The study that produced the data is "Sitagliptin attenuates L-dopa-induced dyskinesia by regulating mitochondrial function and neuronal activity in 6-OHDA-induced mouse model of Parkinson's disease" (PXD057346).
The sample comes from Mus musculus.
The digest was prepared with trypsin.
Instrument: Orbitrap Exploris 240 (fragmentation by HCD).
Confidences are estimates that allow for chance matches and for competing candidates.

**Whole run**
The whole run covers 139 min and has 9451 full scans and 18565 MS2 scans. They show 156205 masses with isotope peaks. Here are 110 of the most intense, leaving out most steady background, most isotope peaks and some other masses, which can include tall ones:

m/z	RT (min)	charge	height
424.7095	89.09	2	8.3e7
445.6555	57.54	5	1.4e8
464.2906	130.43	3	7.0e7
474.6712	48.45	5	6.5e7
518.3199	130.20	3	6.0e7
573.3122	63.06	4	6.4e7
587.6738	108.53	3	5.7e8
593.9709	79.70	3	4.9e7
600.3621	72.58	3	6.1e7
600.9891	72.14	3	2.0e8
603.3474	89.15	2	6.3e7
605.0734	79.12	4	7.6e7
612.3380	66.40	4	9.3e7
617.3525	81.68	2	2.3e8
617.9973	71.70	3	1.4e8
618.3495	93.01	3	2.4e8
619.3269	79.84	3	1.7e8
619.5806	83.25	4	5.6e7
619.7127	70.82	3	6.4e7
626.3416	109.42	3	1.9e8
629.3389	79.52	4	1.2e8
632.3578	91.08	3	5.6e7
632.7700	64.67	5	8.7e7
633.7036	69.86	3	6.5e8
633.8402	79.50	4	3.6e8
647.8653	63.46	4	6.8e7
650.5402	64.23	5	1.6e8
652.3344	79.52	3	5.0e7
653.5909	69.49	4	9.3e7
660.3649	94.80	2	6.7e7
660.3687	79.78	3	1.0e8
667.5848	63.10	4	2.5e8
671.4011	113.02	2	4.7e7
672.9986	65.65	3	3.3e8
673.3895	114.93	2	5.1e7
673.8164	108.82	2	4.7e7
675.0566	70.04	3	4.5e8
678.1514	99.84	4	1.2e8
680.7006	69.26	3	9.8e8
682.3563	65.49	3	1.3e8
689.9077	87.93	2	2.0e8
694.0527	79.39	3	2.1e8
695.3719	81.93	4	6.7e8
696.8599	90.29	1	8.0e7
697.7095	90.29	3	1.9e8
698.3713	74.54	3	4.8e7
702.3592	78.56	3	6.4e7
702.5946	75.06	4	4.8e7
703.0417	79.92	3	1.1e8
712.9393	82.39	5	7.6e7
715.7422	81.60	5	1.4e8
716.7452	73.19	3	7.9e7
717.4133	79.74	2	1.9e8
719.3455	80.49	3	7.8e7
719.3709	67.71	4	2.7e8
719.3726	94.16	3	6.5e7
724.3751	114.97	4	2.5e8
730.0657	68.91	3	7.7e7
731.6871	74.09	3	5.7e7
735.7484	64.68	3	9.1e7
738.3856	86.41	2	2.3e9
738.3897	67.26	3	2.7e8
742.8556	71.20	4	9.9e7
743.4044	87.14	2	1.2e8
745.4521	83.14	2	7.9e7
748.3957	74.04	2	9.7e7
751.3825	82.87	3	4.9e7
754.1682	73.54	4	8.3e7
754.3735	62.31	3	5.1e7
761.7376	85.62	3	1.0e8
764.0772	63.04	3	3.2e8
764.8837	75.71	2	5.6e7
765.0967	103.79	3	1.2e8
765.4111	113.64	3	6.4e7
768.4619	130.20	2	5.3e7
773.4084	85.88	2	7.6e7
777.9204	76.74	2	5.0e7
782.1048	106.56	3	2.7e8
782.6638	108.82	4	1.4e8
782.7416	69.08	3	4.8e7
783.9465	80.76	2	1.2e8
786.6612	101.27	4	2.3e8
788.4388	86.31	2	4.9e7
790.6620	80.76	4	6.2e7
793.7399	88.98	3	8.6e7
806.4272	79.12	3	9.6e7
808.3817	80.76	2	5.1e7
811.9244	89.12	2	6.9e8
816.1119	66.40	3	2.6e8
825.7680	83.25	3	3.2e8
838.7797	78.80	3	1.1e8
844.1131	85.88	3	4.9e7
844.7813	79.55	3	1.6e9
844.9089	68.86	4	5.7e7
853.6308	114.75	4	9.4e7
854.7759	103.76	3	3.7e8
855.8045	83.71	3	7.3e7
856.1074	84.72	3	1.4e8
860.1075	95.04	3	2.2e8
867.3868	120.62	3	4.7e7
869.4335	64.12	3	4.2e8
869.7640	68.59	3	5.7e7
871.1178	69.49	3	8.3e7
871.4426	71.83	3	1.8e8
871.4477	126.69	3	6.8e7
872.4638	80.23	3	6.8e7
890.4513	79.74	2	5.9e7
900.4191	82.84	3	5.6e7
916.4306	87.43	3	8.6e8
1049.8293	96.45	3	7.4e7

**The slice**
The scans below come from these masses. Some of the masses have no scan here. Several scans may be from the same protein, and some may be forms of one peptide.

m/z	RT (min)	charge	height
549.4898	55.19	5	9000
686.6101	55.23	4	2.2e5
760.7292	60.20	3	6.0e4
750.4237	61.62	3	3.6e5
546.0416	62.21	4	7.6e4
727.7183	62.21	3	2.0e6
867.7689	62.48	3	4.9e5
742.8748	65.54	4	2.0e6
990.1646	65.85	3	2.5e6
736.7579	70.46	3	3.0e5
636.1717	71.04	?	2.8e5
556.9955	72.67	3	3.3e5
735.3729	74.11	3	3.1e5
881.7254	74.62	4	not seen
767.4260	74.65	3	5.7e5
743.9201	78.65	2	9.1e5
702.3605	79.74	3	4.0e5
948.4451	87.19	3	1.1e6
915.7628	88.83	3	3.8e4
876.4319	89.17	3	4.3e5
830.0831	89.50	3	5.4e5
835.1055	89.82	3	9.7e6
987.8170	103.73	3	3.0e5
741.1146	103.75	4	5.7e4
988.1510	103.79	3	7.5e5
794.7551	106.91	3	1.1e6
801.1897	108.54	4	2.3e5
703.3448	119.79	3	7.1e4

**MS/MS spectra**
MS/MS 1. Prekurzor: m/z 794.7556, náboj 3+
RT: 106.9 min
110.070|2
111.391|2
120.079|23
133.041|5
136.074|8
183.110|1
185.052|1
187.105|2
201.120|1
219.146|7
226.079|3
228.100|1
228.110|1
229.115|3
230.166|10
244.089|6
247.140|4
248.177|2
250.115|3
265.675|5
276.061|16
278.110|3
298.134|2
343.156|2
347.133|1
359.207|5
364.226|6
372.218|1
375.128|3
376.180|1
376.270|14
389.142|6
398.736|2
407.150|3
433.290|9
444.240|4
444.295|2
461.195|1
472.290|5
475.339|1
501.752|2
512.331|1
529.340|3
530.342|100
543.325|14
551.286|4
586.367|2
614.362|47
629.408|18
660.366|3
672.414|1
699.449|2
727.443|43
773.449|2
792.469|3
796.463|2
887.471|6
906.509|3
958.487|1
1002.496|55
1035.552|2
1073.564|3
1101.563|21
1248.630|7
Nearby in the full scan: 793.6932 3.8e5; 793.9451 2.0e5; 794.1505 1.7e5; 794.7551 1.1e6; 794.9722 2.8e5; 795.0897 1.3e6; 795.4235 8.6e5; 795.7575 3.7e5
Peptide candidates:
1. [TMT6plex]-ELAAIC[Carbamidomethyl]DVFVENYVPGK[TMT6plex] [near certain]
Matched peaks:
120.079	F immonium
133.041	C(cam) immonium
136.074	Y immonium
201.120	int VE-CO
219.146	int VF-CO
226.079	int EN-H2O
229.115	int VE
230.166	whole tag
244.089	int EN
247.140	int VF
250.115	int NY-CO
265.675	y3^2
276.061	int C[Carbamidomethyl]D
278.110	int NY
343.156	int VEN
359.207	b1
375.128	int C[Carbamidomethyl]DV
376.180	int FVE
376.270	y1
389.142	int IC[Carbamidomethyl]D
407.150	int ENY
433.290	y2
444.295	a2
472.290	b2
512.331	y3-H2O
530.342	y3
543.325	b3
586.367	a4
614.362	b4
629.408	y4
699.449	a5
727.443	b5
792.469	y5
887.471	b6
906.509	y6
1002.496	b7
1035.552	y7
1073.564	a8
1101.563	b8
1248.630	b9

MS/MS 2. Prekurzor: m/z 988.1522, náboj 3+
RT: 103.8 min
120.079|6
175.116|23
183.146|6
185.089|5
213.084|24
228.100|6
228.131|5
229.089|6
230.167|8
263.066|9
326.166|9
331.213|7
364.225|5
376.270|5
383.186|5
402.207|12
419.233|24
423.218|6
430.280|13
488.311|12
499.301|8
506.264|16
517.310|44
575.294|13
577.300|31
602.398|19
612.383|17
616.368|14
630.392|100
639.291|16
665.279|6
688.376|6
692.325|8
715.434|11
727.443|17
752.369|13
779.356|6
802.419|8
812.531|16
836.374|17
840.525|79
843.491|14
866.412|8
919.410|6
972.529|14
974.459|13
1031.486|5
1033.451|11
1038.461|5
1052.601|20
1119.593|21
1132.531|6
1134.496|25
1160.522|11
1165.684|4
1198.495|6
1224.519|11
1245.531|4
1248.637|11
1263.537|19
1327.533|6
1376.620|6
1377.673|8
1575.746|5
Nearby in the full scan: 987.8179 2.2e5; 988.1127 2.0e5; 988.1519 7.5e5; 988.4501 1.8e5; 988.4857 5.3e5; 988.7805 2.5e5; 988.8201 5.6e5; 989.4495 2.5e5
Peptide candidates:
1. [TMT6plex]-TVSLPLPDLGANNLETNM[Oxidation]GSDASPFR at M+1 [very likely]
Matched peaks:
120.079	F immonium
175.116	y1
185.089	int SP
213.084	int PD
228.131	int NL
229.089	int NN
230.167	whole tag
326.166	int LPD
331.213	b1
383.186	int PDLG
402.207	y3-NH3
419.233	y3
423.218	int PLPD
430.280	b2
499.301	b3-H2O
506.264	y4
517.310	b3
577.300	y5
602.398	a4
612.383	b4-H2O
630.392	b4
692.325	y6
727.443	b5
779.356	y7
812.531	a6
836.374	y8
840.525	b6
919.410	y9-CH4SO
1033.451	y10-CH4SO
1052.601	b8
1134.496	y11-CH4SO
1165.684	b9
1198.495	y11
1263.537	y12-CH4SO
1327.533	y12
1376.620	y13-CH4SO

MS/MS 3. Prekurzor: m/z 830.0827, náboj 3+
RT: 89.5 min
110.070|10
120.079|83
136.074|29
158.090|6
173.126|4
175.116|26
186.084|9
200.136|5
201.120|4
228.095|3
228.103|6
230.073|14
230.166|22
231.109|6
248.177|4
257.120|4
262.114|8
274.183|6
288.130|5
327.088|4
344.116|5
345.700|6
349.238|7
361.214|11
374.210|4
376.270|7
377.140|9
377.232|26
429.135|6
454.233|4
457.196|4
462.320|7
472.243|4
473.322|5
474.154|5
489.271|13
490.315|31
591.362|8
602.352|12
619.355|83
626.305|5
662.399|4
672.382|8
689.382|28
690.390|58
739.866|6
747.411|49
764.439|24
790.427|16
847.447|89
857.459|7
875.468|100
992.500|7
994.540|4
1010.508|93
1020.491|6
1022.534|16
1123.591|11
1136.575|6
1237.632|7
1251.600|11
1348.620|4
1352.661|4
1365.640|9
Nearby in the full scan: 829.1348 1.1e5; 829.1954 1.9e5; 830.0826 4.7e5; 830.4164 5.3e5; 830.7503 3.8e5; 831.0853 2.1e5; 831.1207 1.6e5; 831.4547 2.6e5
Peptide candidates:
1. [TMT6plex]-FIEAGQFNDNLYGTSIQSVR [near certain]
Matched peaks:
120.079	F immonium
136.074	Y immonium
158.090	y1-NH3
173.126	int SI-CO
175.116	y1
186.084	int GQ
201.120	int SI
230.073	int ND
230.166	whole tag
257.120	int AGQ
262.114	int FN
274.183	y2
344.116	int NDN
349.238	a1
361.214	y3
377.140	int FND
377.232	b1
457.196	int NDNL
462.320	a2
472.243	y4-NH3
489.271	y4
490.315	b2
591.362	a3
602.352	y5
619.355	b3
662.399	a4
672.382	b4-H2O
689.382	y6
690.390	b4
747.411	b5
790.427	y7
847.447	y8
857.459	b6-H2O
875.468	b6
992.500	y9-H2O
994.540	a7
1010.508	y9
1022.534	b7
1123.591	y10
1136.575	b8
1237.632	y11
1251.600	b9
1348.620	b10-NH3
1352.661	y12
1365.640	b10

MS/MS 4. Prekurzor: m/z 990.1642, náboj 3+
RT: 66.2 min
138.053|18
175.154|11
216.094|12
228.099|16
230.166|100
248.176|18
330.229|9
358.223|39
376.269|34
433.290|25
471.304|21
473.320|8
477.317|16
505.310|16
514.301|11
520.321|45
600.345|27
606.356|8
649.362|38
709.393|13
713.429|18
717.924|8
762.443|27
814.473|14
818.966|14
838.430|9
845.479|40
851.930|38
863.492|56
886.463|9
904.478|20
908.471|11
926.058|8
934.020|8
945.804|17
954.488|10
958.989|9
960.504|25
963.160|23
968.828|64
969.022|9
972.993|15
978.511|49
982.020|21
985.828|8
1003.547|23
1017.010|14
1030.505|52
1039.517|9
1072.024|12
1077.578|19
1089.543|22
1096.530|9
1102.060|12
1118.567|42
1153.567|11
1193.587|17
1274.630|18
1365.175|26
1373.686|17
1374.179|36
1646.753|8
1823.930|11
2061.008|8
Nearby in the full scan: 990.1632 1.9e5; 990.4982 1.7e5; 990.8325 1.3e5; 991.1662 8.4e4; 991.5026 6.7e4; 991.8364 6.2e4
Peptide candidates:
1. [TMT6plex]-QLEITGRTTTNEELEDM[Oxidation]LESGK[TMT6plex] [near certain]
Matched peaks:
230.166	whole tag
330.229	a1
358.223	b1
376.269	y1
433.290	y2
471.304	b2
514.301	b7^2
520.321	y3
600.345	b3
649.362	y4
713.429	b4
762.443	y5
814.473	b5
845.479	y6-CH4SO
851.930	b13^2
908.471	b14^2
960.504	y7-CH4SO
968.828	p-CH4SO^3
972.993	b15^2
1030.505	b16^2
1089.543	y8-CH4SO

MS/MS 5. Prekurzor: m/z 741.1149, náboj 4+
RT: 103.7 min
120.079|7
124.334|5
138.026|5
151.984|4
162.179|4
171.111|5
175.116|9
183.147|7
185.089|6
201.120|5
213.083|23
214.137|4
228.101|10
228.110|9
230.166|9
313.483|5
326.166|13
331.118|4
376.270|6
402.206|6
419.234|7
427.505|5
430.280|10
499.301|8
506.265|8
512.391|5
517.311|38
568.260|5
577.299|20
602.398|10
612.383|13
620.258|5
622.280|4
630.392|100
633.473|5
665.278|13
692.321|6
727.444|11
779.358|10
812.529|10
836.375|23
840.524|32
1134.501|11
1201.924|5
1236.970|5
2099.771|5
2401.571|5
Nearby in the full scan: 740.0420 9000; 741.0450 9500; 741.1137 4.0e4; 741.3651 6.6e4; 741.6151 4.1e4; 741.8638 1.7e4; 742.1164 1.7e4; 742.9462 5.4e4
Peptide candidates:
1. [TMT6plex]-TVSLPLPDLGANNLETNM[Oxidation]GSDASPFR [very likely]
Matched peaks:
120.079	F immonium
171.111	int LG
175.116	y1
185.089	int SP
201.120	int SL
213.083	int PD
230.166	whole tag
326.166	int LPD
331.118	int GSDA
402.206	y3-NH3
419.234	y3
430.280	b2
499.301	b3-H2O
506.265	y4
517.311	b3
568.260	int PDLGAN
577.299	y5
602.398	a4
612.383	b4-H2O
630.392	b4
692.321	y6
727.444	b5
779.358	y7
812.529	a6
836.375	y8
840.524	b6
1134.501	y11-CH4SO

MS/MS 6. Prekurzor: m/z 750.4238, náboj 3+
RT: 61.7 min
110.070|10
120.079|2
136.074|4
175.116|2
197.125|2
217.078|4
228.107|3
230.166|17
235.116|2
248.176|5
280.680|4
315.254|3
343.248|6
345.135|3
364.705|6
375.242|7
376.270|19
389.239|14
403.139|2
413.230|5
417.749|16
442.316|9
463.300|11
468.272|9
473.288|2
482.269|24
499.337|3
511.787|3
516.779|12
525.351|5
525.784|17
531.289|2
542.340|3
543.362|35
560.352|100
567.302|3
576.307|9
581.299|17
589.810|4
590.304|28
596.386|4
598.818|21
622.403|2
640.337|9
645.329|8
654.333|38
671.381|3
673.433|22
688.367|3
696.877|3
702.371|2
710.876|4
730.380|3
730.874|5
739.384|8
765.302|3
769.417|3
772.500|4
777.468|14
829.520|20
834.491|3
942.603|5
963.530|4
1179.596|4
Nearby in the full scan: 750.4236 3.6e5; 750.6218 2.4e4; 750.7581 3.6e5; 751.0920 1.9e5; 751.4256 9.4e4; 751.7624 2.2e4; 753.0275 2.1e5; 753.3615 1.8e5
Peptide candidates:
1. [TMT6plex]-LVTPHGESEQIGVIPSK[TMT6plex] [near certain]
Matched peaks:
110.070	H immonium
217.078	int ES
230.166	whole tag
235.116	int PH
280.680	y3^2
315.254	a1
343.248	b1
345.135	int SEQ
376.270	y1
389.239	b5^2
403.139	int GESE
417.749	b6^2
442.316	b2
463.300	y2
482.269	b7^2
516.779	b8-H2O^2
525.351	b3-H2O
525.784	b8^2
542.340	y3-H2O
543.362	b3
560.352	y3
581.299	b9-H2O^2
590.304	b9^2
622.403	b4-H2O
645.329	b10-H2O^2
654.333	b10^2
673.433	y4
710.876	b11^2
730.380	b12-H2O^2
730.874	b12-NH3^2
739.384	b12^2
772.500	y5
777.468	b5
829.520	y6
834.491	b6
942.603	y7
963.530	b7
1179.596	b9

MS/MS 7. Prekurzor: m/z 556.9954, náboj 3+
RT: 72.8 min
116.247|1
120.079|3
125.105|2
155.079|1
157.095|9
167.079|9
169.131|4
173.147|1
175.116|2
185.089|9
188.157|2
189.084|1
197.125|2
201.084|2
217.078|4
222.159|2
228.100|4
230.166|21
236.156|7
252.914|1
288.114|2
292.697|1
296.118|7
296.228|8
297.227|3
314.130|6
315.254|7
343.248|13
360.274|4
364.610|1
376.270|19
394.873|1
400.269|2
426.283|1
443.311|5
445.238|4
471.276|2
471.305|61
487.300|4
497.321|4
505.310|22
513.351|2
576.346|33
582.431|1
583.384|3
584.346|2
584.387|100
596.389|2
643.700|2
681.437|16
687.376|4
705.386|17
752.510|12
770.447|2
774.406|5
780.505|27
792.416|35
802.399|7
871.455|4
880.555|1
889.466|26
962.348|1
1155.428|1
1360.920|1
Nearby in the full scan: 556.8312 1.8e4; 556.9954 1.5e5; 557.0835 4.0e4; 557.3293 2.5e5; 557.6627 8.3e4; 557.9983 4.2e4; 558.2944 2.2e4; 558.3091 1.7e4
Peptide candidates:
1. [TMT6plex]-IQLPVPSEAEK[TMT6plex] [near certain]
Matched peaks:
157.095	int PS-CO
167.079	int PS-H2O
169.131	int PV-CO
185.089	int PS
189.084	int SE-CO
197.125	int PV
201.084	int EA
217.078	int SE
230.166	whole tag
288.114	int SEA
296.118	int PSE-H2O
314.130	int PSE
315.254	a1
343.248	b1
376.270	y1
443.311	a2
445.238	y6^2
471.305	b2
487.300	y2-H2O
505.310	y2
576.346	y3
584.387	b3
681.437	b4
687.376	y4-H2O
705.386	y4
752.510	a5
774.406	y5-H2O
780.505	b5
792.416	y5
871.455	y6-H2O
889.466	y6

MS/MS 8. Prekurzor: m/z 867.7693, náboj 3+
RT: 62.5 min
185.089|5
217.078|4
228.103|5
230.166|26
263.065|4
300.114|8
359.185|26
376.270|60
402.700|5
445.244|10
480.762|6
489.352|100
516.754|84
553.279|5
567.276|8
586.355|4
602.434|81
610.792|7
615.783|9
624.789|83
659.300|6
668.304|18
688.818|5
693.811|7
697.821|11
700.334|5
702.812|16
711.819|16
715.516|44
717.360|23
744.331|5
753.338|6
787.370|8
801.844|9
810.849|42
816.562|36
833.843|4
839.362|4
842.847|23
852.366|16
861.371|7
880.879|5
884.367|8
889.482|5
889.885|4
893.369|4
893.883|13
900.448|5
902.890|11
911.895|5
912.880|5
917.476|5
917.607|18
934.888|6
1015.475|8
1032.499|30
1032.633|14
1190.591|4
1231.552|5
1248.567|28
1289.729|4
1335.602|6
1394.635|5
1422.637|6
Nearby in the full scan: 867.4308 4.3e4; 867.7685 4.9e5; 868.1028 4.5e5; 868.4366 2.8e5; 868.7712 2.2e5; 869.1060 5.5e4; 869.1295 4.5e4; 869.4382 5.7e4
Peptide candidates:
1. [TMT6plex]-ERSDSLDTDSSM[Oxidation]DTTLILK[TMT6plex] [near certain]
Matched peaks:
217.078	int DT
230.166	whole tag
263.065	int M[Oxidation]D
359.185	b4^2
376.270	y1
402.700	b5^2
489.352	y2
516.754	b7^2
567.276	b8^2
602.434	y3
615.783	b9-H2O^2
624.789	b9^2
659.300	b10-H2O^2
668.304	b10^2
700.334	b4-NH3
702.812	b11-H2O^2
711.819	b11^2
715.516	y4
717.360	b4
787.370	b5-NH3
816.562	y5
833.843	b13-H2O^2
842.847	b13^2
884.367	b14-H2O^2
889.482	a6
893.369	b14^2
900.448	b6-NH3
917.476	b6
917.607	y6
934.888	b15-H2O^2
1015.475	b7-NH3
1032.499	b7
1032.633	y7
1231.552	b9-NH3
1248.567	b9
1289.729	y10-CH4SO
1335.602	b10
1394.635	a11
1422.637	b11

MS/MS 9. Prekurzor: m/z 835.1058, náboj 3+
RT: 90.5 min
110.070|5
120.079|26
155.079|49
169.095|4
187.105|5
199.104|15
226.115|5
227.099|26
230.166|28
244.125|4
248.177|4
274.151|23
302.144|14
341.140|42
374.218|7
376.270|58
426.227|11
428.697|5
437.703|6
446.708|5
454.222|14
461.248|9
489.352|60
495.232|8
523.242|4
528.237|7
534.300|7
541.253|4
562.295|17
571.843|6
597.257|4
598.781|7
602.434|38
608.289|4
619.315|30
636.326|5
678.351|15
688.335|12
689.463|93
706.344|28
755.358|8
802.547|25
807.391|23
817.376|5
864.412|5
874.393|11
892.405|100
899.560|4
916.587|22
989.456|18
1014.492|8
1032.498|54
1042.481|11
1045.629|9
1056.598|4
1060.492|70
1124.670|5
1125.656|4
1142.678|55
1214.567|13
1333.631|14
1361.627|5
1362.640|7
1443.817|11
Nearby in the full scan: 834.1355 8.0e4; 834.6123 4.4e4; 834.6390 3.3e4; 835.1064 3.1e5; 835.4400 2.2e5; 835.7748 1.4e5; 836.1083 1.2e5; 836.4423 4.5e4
Peptide candidates:
1. [TMT6plex]-GSSTGSEGPAPGFPENLSLLK[TMT6plex] [near certain]
Matched peaks:
120.079	F immonium
155.079	int GP
169.095	int PA
199.104	int PE-CO
226.115	int GPA
227.099	int PE
230.166	whole tag
302.144	int PGF
341.140	int PEN
374.218	b2
376.270	y1
454.222	int PENL
461.248	b3
489.352	y2
528.237	int PGFPE
534.300	a4
541.253	int PENLS
562.295	b4
571.843	y8^2
602.434	y3
619.315	b5
678.351	a6
688.335	b6-H2O
689.463	y4
706.344	b6
802.547	y5
817.376	b7-H2O
864.412	a8
874.393	b8-H2O
892.405	b8
899.560	y6-NH3
916.587	y6
989.456	b9
1032.498	a10
1042.481	b10-H2O
1045.629	y7
1060.492	b10
1124.670	y8-H2O
1125.656	y8-NH3
1142.678	y8
1214.567	b12
1333.631	a13
1361.627	b13
1362.640	b13 M+1
1443.817	y11

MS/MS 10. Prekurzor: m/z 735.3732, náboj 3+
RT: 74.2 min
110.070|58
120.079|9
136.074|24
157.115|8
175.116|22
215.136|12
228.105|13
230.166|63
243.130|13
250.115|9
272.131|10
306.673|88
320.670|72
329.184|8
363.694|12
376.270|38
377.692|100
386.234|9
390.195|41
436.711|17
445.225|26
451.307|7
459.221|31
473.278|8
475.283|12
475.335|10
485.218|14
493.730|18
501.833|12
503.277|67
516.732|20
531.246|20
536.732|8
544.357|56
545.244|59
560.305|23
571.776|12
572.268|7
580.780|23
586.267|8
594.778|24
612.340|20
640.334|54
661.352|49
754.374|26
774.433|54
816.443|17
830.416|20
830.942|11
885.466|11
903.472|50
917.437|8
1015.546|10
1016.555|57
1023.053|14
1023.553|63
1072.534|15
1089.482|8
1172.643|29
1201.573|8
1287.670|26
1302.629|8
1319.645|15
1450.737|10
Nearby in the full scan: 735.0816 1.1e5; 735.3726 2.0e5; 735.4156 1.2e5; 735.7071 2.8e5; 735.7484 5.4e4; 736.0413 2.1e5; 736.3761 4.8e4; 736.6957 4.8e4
Peptide candidates:
1. [TMT6plex]-C[Carbamidomethyl]LHNYN[Deamidated]GVLEITSALNR [near certain]
Matched peaks:
110.070	H immonium
136.074	Y immonium
175.116	y1
215.136	int IT
230.166	whole tag
243.130	int LE
272.131	y2-NH3
320.670	b3^2
377.692	b4^2
390.195	b1
459.221	b5^2
473.278	y4
475.283	a2
503.277	b2
516.732	b6^2
536.732	b7-NH3^2
545.244	b7^2
560.305	y5
586.267	b8-NH3^2
594.778	b8^2
612.340	a3
640.334	b3
661.352	y6
754.374	b4
774.433	y7
885.466	y8-H2O
903.472	y8
917.437	b5
1016.555	y9
1089.482	b7
1172.643	y11
1287.670	y12
1450.737	y13

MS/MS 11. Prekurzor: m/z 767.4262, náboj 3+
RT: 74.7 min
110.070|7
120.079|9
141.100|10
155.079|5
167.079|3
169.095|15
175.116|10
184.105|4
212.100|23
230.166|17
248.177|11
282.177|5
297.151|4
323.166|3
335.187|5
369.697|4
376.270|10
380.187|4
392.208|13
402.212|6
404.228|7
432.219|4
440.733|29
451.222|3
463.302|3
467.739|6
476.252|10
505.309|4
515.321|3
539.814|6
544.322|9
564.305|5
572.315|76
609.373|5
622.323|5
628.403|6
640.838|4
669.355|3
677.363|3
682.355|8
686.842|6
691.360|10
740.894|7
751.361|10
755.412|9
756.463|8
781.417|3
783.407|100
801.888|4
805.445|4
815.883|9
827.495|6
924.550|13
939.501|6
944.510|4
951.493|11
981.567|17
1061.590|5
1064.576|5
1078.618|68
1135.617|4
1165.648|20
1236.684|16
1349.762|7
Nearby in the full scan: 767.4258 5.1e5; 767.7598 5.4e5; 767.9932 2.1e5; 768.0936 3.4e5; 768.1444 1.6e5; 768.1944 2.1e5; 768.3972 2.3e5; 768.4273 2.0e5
Peptide candidates:
1. [TMT6plex]-SSPAPNPALASPGPAQLQLVR [near certain]
Matched peaks:
141.100	int PA-CO
155.079	int PG
169.095	int PA
175.116	y1
184.105	int PN-CO
212.100	int PN
230.166	whole tag
282.177	int PAL
297.151	int PAQ
323.166	int PGPA
380.187	int PAPN
404.228	b2
451.222	int PGPAQ
515.321	y4
539.814	y10^2
544.322	a4
564.305	int PNPALA
572.315	b4
628.403	y5
755.412	a6
756.463	y6
783.407	b6
827.495	y7
924.550	y8
951.493	b8
981.567	y9
1061.590	y10-NH3
1064.576	b9
1078.618	y10
1135.617	b10
1165.648	y11
1236.684	y12
1349.762	y13

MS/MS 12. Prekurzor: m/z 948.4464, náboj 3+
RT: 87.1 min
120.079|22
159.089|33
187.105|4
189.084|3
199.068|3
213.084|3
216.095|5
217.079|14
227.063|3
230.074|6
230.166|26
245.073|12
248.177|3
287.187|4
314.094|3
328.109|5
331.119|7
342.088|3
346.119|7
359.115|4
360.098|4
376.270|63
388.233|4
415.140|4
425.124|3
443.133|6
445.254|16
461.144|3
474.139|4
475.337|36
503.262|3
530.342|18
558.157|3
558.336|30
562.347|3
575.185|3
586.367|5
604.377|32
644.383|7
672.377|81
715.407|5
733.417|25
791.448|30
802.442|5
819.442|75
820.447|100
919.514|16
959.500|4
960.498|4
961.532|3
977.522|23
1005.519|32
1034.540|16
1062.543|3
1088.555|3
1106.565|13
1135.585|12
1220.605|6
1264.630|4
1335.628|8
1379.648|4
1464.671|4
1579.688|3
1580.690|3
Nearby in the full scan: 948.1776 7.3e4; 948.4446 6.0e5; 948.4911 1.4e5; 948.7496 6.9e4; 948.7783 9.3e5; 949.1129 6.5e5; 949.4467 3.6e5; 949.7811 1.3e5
Peptide candidates:
1. [TMT6plex]-GTGINFWTNDEDETDVSEEVK[TMT6plex] [near certain]
Matched peaks:
120.079	F immonium
159.089	W immonium
187.105	int VS
189.084	int TD-CO
199.068	int TD-H2O
216.095	int TN
217.079	int TD
227.063	int DE-H2O
230.074	int ND
230.166	whole tag
245.073	int DE
287.187	b1
328.109	int DET-H2O
331.119	int TND
342.088	int DED-H2O
346.119	int DET
359.115	int NDE
360.098	int DED
376.270	y1
388.233	b2
445.254	b3
461.144	int DETD
474.139	int NDED
475.337	y2
530.342	a4
558.336	b4
586.367	y3-H2O
604.377	y3
644.383	a5
672.377	b5
715.407	y4-H2O
733.417	y4
791.448	a6
802.442	y5-H2O
819.442	b6
820.447	y5
919.514	y6
977.522	a7
1005.519	b7
1034.540	y7
1088.555	b8-H2O
1106.565	b8
1135.585	y8
1220.605	b9
1264.630	y9
1335.628	b10
1379.648	y10
1464.671	b11
1579.688	b12
1580.690	b12 M+1

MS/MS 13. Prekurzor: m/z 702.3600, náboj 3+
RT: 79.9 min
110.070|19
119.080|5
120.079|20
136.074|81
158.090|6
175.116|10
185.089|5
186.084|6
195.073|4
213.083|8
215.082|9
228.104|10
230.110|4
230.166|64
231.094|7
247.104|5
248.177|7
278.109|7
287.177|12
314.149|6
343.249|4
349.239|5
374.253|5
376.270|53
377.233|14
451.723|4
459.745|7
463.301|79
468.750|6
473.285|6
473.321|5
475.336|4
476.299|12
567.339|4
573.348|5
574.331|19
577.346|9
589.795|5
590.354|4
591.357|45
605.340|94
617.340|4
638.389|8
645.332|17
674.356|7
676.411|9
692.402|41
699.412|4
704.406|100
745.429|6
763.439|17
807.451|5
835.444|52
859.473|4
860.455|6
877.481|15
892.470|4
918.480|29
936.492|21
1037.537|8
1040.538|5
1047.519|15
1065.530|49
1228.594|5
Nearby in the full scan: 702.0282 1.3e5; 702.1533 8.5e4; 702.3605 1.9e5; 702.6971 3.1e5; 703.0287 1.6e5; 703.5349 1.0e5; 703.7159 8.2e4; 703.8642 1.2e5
Peptide candidates:
1. [TMT6plex]-FVEVMTEYNATQSK[TMT6plex] [near certain]
Matched peaks:
120.079	F immonium
136.074	Y immonium
158.090	int NA-CO
186.084	int NA
213.083	int TE-H2O
230.110	int TQ
230.166	whole tag
231.094	int TE
278.109	int YN
287.177	y3-H2O^2
349.239	a1
376.270	y1
377.233	b1
463.301	y2
476.299	b2
573.348	y3-H2O
574.331	y3-NH3
577.346	a3
591.357	y3
605.340	b3
676.411	a4
692.402	y4
704.406	b4
745.429	y5-H2O
763.439	y5
807.451	a5
835.444	b5
859.473	y6-H2O
860.455	y6-NH3
877.481	y6
918.480	b6-H2O
936.492	b6
1037.537	a7
1040.538	y7
1047.519	b7-H2O
1065.530	b7
1228.594	b8

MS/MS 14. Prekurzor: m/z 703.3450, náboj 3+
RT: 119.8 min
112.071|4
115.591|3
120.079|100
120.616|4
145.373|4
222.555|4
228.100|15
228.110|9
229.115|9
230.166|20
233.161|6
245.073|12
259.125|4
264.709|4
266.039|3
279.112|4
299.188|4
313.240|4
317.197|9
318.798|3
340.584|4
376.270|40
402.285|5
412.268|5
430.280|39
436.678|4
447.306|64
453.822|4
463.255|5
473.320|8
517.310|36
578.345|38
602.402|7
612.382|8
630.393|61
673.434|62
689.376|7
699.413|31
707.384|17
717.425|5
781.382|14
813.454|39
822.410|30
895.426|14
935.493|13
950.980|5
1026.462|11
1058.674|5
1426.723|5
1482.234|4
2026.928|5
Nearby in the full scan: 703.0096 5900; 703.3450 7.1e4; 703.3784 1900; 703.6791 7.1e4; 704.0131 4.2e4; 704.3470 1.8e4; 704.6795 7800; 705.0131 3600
Peptide candidates:
1. [TMT6plex]-SLSLC[Trioxidation]NMFLDEMAK[TMT6plex] [very likely]
Matched peaks:
120.079	F immonium
229.115	int LD
230.166	whole tag
245.073	int DE
266.039	int C[Trioxidation]N
279.112	int MF
317.197	b1
376.270	y1
402.285	a2
412.268	b2-H2O
430.280	b2
447.306	y2
517.310	b3
578.345	y3
602.402	a4
612.382	b4-H2O
630.393	b4
689.376	y4-H2O
707.384	y4
781.382	b5
822.410	y5
895.426	b6
935.493	y6
1026.462	b7

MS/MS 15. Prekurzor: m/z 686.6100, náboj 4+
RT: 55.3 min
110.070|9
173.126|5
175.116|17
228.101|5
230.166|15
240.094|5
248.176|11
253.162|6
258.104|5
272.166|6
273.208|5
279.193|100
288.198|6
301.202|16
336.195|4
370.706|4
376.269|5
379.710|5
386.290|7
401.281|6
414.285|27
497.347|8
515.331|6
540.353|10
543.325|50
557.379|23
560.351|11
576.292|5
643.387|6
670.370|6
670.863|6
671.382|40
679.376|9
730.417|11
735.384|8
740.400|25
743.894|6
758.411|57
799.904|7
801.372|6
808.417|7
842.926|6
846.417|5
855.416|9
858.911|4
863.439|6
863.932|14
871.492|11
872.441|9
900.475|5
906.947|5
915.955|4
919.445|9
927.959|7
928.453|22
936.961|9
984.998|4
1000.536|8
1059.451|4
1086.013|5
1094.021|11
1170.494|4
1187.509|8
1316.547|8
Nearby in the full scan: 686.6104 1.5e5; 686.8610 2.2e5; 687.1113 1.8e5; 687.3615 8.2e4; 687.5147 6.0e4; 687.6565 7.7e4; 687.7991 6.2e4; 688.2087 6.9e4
Peptide candidates:
1. [TMT6plex]-AIEQSIEQEEGLNRSSADLRIR [near certain]
Matched peaks:
175.116	y1
230.166	whole tag
240.094	int EQ-H2O
258.104	int EQ
273.208	a1
279.193	y4^2
288.198	y2
301.202	b1
386.290	a2
414.285	b2
515.331	a3
540.353	y4-NH3
543.325	b3
557.379	y4
643.387	a4
670.370	y12-H2O^2
670.863	y12-NH3^2
671.382	b4
679.376	y12^2
730.417	a5
735.384	y13-NH3^2
740.400	b5-H2O
743.894	y13^2
758.411	b5
799.904	y14-NH3^2
808.417	y14^2
863.439	y15-H2O^2
863.932	y15-NH3^2
871.492	b6
872.441	y15^2
900.475	y8-NH3
927.959	y16-H2O^2
928.453	y16-NH3^2
936.961	y16^2
984.998	y17-NH3^2
1000.536	b7
1094.021	b18^2

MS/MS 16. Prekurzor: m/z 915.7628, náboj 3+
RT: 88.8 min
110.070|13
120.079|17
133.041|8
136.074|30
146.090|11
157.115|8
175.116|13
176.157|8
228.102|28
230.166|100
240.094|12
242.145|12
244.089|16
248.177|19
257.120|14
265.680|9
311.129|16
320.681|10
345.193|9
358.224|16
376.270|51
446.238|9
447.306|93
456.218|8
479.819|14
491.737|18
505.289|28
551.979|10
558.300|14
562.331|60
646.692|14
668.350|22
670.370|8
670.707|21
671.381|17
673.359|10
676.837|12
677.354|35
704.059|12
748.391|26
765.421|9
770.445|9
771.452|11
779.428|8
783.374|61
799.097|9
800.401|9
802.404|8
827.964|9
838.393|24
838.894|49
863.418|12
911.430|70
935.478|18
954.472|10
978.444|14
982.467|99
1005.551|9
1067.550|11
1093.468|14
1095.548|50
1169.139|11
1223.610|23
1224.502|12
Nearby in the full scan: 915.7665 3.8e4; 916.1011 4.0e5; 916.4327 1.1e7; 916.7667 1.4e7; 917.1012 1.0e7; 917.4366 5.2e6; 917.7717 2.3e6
Peptide candidates:
1. [TMT6plex]-QFYDQALQQAVMDDDAN[Deamidated]N[Deamidated]AK[TMT6plex] [near certain]
Matched peaks:
120.079	F immonium
136.074	Y immonium
230.166	whole tag
242.145	int LQ
244.089	int DQ
257.120	int QQ
358.224	b1
376.270	y1
447.306	y2
505.289	b2
562.331	y3
668.350	b3
677.354	y4
748.391	y5
783.374	b4
863.418	y6
911.430	b5
954.472	a6
978.444	y7
982.467	b6
1067.550	a7
1093.468	y8
1095.548	b7
1223.610	b8
1224.502	y9

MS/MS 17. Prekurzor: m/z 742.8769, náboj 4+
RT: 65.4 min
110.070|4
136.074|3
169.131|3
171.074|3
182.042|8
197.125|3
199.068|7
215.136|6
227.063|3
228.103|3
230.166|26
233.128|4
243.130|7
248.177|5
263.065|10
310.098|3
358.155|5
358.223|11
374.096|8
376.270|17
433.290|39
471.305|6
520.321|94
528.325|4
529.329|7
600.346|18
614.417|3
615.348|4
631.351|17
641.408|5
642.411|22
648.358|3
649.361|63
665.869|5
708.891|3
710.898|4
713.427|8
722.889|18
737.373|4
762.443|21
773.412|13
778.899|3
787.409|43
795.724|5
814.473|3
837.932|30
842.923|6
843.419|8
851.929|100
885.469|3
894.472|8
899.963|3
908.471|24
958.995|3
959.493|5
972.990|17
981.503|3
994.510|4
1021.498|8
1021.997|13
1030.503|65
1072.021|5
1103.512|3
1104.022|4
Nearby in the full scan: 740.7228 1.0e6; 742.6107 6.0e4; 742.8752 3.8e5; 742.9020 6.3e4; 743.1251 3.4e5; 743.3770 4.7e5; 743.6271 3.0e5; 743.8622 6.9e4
Same neutral mass as scan 4, in a different charge state. Recurring here: that scan's b14^2, b15^2, b16^2, y1, y2, y3, y4 and y5.
Peptide candidates:
1. [TMT6plex]-QLEITGRTTTNEELEDM[Oxidation]LESGK[TMT6plex] [near certain]
Matched peaks:
197.125	int IT-H2O
215.136	int IT
230.166	whole tag
243.130	int LE
263.065	int DM[Oxidation]
358.155	int LED
358.223	b1
376.270	y1
433.290	y2
471.305	b2
520.321	y3
600.346	b3
615.348	b9^2
631.351	y4-H2O
649.361	y4
665.869	b10^2
713.427	b4
722.889	b11^2
762.443	y5
778.899	b12-NH3^2
787.409	b12^2
814.473	b5
842.923	b13-H2O^2
843.419	b13-NH3^2
851.929	b13^2
899.963	b14-NH3^2
908.471	b14^2
972.990	b15^2
1021.498	b16-H2O^2
1021.997	b16-NH3^2
1030.503	b16^2
1104.022	b17^2

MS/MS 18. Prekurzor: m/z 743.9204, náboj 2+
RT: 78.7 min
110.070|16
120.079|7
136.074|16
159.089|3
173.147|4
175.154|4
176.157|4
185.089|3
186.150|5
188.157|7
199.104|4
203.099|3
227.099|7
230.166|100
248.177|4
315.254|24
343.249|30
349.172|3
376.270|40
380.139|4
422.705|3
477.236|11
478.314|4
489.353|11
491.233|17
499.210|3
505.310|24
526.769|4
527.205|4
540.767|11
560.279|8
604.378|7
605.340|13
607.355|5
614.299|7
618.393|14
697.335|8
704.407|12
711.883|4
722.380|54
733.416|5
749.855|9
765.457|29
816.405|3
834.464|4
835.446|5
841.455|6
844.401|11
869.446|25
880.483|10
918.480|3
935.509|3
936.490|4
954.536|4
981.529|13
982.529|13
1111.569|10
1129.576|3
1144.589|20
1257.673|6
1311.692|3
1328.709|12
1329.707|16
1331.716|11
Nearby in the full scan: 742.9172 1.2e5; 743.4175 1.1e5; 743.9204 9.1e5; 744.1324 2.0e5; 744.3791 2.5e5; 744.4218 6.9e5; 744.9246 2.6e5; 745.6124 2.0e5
Peptide candidates:
1. [TMT6plex]-IYTDFIEK[TMT6plex] [near certain]
Matched peaks:
120.079	F immonium
136.074	Y immonium
230.166	whole tag
315.254	a1
343.249	b1
376.270	y1
380.139	int YTD
478.314	a2
505.310	y2
527.205	int YTDF
607.355	b3
618.393	y3
722.380	b4
765.457	y4
841.455	a5
869.446	b5
880.483	y5
954.536	a6
981.529	y6
982.529	b6
1111.569	b7
1144.589	y7

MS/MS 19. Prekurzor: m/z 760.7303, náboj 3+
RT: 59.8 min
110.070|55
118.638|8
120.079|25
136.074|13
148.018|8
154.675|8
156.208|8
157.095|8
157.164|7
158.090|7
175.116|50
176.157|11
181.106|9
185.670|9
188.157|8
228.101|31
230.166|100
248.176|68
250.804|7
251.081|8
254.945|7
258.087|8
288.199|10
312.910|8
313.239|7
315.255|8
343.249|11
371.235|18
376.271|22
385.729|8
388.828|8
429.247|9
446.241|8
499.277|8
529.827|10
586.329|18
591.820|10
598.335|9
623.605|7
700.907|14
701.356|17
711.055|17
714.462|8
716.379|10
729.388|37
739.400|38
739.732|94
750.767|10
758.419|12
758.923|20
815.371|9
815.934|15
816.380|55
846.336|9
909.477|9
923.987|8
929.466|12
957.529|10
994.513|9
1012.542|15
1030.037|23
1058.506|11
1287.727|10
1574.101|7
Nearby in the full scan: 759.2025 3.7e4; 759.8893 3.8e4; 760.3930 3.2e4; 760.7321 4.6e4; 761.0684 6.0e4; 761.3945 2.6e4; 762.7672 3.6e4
Peptide candidates:
1. [TMT6plex]-LQDDDIETTK[TMT6plex]VEM[Oxidation]LR [near certain]
Matched peaks:
158.090	y1-NH3
175.116	y1
230.166	whole tag
288.199	y2
315.255	a1
343.249	b1
371.235	y3-CH4SO
586.329	b3
701.356	b4
739.400	p-CH4SO^3
739.732	p-CH4SO^3 M+1
816.380	b5
929.466	b6
1058.506	b7
1287.727	y9-CH4SO

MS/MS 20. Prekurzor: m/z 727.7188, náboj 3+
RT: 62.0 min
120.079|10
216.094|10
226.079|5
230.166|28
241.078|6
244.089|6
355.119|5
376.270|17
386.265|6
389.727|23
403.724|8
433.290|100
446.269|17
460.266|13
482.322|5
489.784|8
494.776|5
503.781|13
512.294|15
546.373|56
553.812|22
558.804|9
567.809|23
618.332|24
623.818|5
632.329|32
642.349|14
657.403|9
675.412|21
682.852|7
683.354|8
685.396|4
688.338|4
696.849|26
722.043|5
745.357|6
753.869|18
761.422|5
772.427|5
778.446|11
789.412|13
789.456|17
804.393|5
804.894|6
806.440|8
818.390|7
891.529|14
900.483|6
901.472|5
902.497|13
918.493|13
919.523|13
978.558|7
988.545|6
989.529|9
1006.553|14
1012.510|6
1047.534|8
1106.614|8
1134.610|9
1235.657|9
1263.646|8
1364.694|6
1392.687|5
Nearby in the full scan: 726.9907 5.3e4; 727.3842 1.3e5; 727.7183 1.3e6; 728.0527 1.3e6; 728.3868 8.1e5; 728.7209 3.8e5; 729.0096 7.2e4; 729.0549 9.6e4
Peptide candidates:
1. [TMT6plex]-RIC[Carbamidomethyl]FLSQEENELGK[TMT6plex] [near certain]
Matched peaks:
120.079	F immonium
216.094	int SQ
226.079	int EN-H2O
230.166	whole tag
244.089	int EN
376.270	y1
386.265	b1
403.724	b4^2
433.290	y2
460.266	b5^2
482.322	b2-NH3
494.776	b6-H2O^2
503.781	b6^2
546.373	y3
558.804	b7-H2O^2
567.809	b7^2
623.818	b8-NH3^2
632.329	b8^2
642.349	b3-NH3
657.403	y4-H2O
675.412	y4
688.338	b9-NH3^2
696.849	b9^2
722.043	p-NH3^3
745.357	b10-NH3^2
753.869	b10^2
772.427	y5-NH3
778.446	a4
789.412	b4-NH3
789.456	y5
806.440	b4
818.390	b11^2
891.529	a5
900.483	y6-H2O
901.472	y6-NH3
902.497	b5-NH3
918.493	y6
919.523	b5
978.558	a6
988.545	b6-H2O
989.529	b6-NH3
1006.553	b6
1047.534	y7
1106.614	a7
1134.610	b7
1235.657	a8
1263.646	b8
1364.694	a9
1392.687	b9

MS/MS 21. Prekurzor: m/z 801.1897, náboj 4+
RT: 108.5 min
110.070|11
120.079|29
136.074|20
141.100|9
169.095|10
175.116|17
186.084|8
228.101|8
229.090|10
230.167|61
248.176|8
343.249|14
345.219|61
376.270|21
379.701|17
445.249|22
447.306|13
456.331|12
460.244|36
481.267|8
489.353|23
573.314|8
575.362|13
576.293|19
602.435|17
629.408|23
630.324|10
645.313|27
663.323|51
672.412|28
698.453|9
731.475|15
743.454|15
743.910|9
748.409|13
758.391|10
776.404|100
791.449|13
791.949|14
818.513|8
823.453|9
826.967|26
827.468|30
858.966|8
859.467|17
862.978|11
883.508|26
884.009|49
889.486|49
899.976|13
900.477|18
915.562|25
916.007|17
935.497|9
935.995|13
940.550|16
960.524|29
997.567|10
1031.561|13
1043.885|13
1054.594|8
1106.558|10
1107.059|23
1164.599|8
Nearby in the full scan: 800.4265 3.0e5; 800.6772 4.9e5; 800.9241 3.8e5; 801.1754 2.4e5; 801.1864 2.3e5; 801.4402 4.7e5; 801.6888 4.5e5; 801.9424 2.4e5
Peptide candidates:
1. [TMT6plex]-NTMSLLAANNLLAGLRGEAM[Oxidation]PSELK[TMT6plex]L [near certain]
Matched peaks:
230.167	whole tag
489.353	y2
576.293	b3
602.435	y3
645.313	b4-H2O
663.323	b4
731.475	y4
748.409	a5
758.391	b5-H2O
776.404	b5
791.449	y13-CH4SO^2
791.949	y13-CH4SO^2 M+1
818.513	y5
823.453	y13^2
826.967	y14-CH4SO^2
827.468	y14-CH4SO^2 M+1
858.966	y14^2
889.486	b6
915.562	y6
960.524	b7
1031.561	b8

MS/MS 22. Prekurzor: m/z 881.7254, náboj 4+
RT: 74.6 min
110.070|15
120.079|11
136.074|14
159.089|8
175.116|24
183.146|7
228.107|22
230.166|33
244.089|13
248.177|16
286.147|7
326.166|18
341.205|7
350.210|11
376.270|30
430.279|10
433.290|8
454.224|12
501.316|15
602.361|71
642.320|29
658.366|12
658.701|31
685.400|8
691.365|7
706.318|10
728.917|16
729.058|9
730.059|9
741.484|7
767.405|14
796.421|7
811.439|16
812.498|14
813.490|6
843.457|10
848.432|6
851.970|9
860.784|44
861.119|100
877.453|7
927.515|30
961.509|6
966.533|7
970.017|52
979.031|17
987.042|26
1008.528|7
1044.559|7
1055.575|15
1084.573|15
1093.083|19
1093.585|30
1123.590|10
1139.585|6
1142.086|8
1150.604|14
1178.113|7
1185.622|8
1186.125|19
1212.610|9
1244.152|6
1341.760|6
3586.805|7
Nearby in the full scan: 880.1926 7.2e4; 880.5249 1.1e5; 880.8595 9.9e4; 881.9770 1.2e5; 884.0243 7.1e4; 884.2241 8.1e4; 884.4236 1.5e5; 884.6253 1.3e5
Peptide candidates:
1. [TMT6plex]-TVATPLN[Deamidated]QVANPN[Deamidated]SAIFGGARPREEVVQK[TMT6plex] [very likely]
Matched peaks:
120.079	F immonium
230.166	whole tag
326.166	int PLN[Deamidated]
376.270	y1
430.279	b2
454.224	int PLN[Deamidated]Q
501.316	b3
602.361	b4
658.366	y16^3
685.400	y9^2
729.058	y18^3
812.498	b6
813.490	y5-H2O
927.515	b7
987.042	y16^2
1008.528	y26^3
1044.559	y17^2
1055.575	b8
1084.573	y18-NH3^2
1093.083	y18^2
1093.585	y18^2 M+1
1185.622	y20^2
1186.125	y20^2 M+1

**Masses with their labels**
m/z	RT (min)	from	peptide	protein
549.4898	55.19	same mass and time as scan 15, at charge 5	[TMT6plex]-AIEQSIEQEEGLNRSSADLRIR	Stx1b
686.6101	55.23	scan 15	[TMT6plex]-AIEQSIEQEEGLNRSSADLRIR	Stx1b
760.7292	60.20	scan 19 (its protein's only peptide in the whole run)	[TMT6plex]-LQDDDIETTK[TMT6plex]VEM[Oxidation]LR	Nup85 (rests on one peptide)
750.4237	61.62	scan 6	[TMT6plex]-LVTPHGESEQIGVIPSK[TMT6plex]	Dlg3
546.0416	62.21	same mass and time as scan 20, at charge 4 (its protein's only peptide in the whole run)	[TMT6plex]-RIC[Carbamidomethyl]FLSQEENELGK[TMT6plex]	Ica1 (rests on one peptide)
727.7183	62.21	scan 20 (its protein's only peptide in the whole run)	[TMT6plex]-RIC[Carbamidomethyl]FLSQEENELGK[TMT6plex]	Ica1 (rests on one peptide)
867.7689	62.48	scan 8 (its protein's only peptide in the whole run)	[TMT6plex]-ERSDSLDTDSSM[Oxidation]DTTLILK[TMT6plex]	Cep170 (rests on one peptide)
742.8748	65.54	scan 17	[TMT6plex]-QLEITGRTTTNEELEDM[Oxidation]LESGK[TMT6plex]	Stx1b
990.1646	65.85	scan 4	[TMT6plex]-QLEITGRTTTNEELEDM[Oxidation]LESGK[TMT6plex]	Stx1b
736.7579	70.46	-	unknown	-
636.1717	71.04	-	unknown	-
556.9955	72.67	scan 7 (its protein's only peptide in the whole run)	[TMT6plex]-IQLPVPSEAEK[TMT6plex]	Clec16a (rests on one peptide)
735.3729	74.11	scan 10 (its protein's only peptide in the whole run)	[TMT6plex]-C[Carbamidomethyl]LHNYN[Deamidated]GVLEITSALNR	Rasgrf2 (rests on one peptide)
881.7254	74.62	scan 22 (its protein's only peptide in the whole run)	[TMT6plex]-TVATPLN[Deamidated]QVANPN[Deamidated]SAIFGGARPREEVVQK[TMT6plex]	Eif4h (rests on one peptide)
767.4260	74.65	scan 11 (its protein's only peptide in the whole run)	[TMT6plex]-SSPAPNPALASPGPAQLQLVR	Kank3 (rests on one peptide)
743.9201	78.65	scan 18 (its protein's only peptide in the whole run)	[TMT6plex]-IYTDFIEK[TMT6plex]	Rgs2 (rests on one peptide)
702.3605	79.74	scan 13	[TMT6plex]-FVEVMTEYNATQSK[TMT6plex]	Stx1b
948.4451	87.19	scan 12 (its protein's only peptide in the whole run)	[TMT6plex]-GTGINFWTNDEDETDVSEEVK[TMT6plex]	Ppp1r12b (rests on one peptide)
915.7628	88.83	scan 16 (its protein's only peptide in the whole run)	[TMT6plex]-QFYDQALQQAVMDDDAN[Deamidated]N[Deamidated]AK[TMT6plex]	Cd81 (rests on one peptide)
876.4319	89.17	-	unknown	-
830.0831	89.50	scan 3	[TMT6plex]-FIEAGQFNDNLYGTSIQSVR	Dlg3
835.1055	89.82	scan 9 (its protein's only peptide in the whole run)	[TMT6plex]-GSSTGSEGPAPGFPENLSLLK[TMT6plex]	Ado (rests on one peptide)
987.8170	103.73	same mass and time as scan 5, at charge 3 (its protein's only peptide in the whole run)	[TMT6plex]-TVSLPLPDLGANNLETNM[Oxidation]GSDASPFR	Trmt61a (rests on one peptide)
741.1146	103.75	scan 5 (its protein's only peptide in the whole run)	[TMT6plex]-TVSLPLPDLGANNLETNM[Oxidation]GSDASPFR	Trmt61a (rests on one peptide)
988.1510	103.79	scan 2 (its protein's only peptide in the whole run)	[TMT6plex]-TVSLPLPDLGANNLETNM[Oxidation]GSDASPFR at M+1	Trmt61a (rests on one peptide)
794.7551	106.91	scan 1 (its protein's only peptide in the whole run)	[TMT6plex]-ELAAIC[Carbamidomethyl]DVFVENYVPGK[TMT6plex]	Sugct (rests on one peptide)
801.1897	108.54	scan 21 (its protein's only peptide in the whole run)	[TMT6plex]-NTMSLLAANNLLAGLRGEAM[Oxidation]PSELK[TMT6plex]L	Grhpr (rests on one peptide)
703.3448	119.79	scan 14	[TMT6plex]-SLSLC[Trioxidation]NMFLDEMAK[TMT6plex]	Nckap1

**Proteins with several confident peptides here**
- Scans 3 and 6: 2 peptides of Disks large homolog 3 (Dlg3, P70175). These scans cover residues 566-582 and 723-742 of its 849 residues.
- Scans 4, 13, 15 and 17: 3 peptides of Syntaxin-1B (Stx1b, P61264). These scans cover residues 94-115, 126-139 and 151-172 of its 288 residues.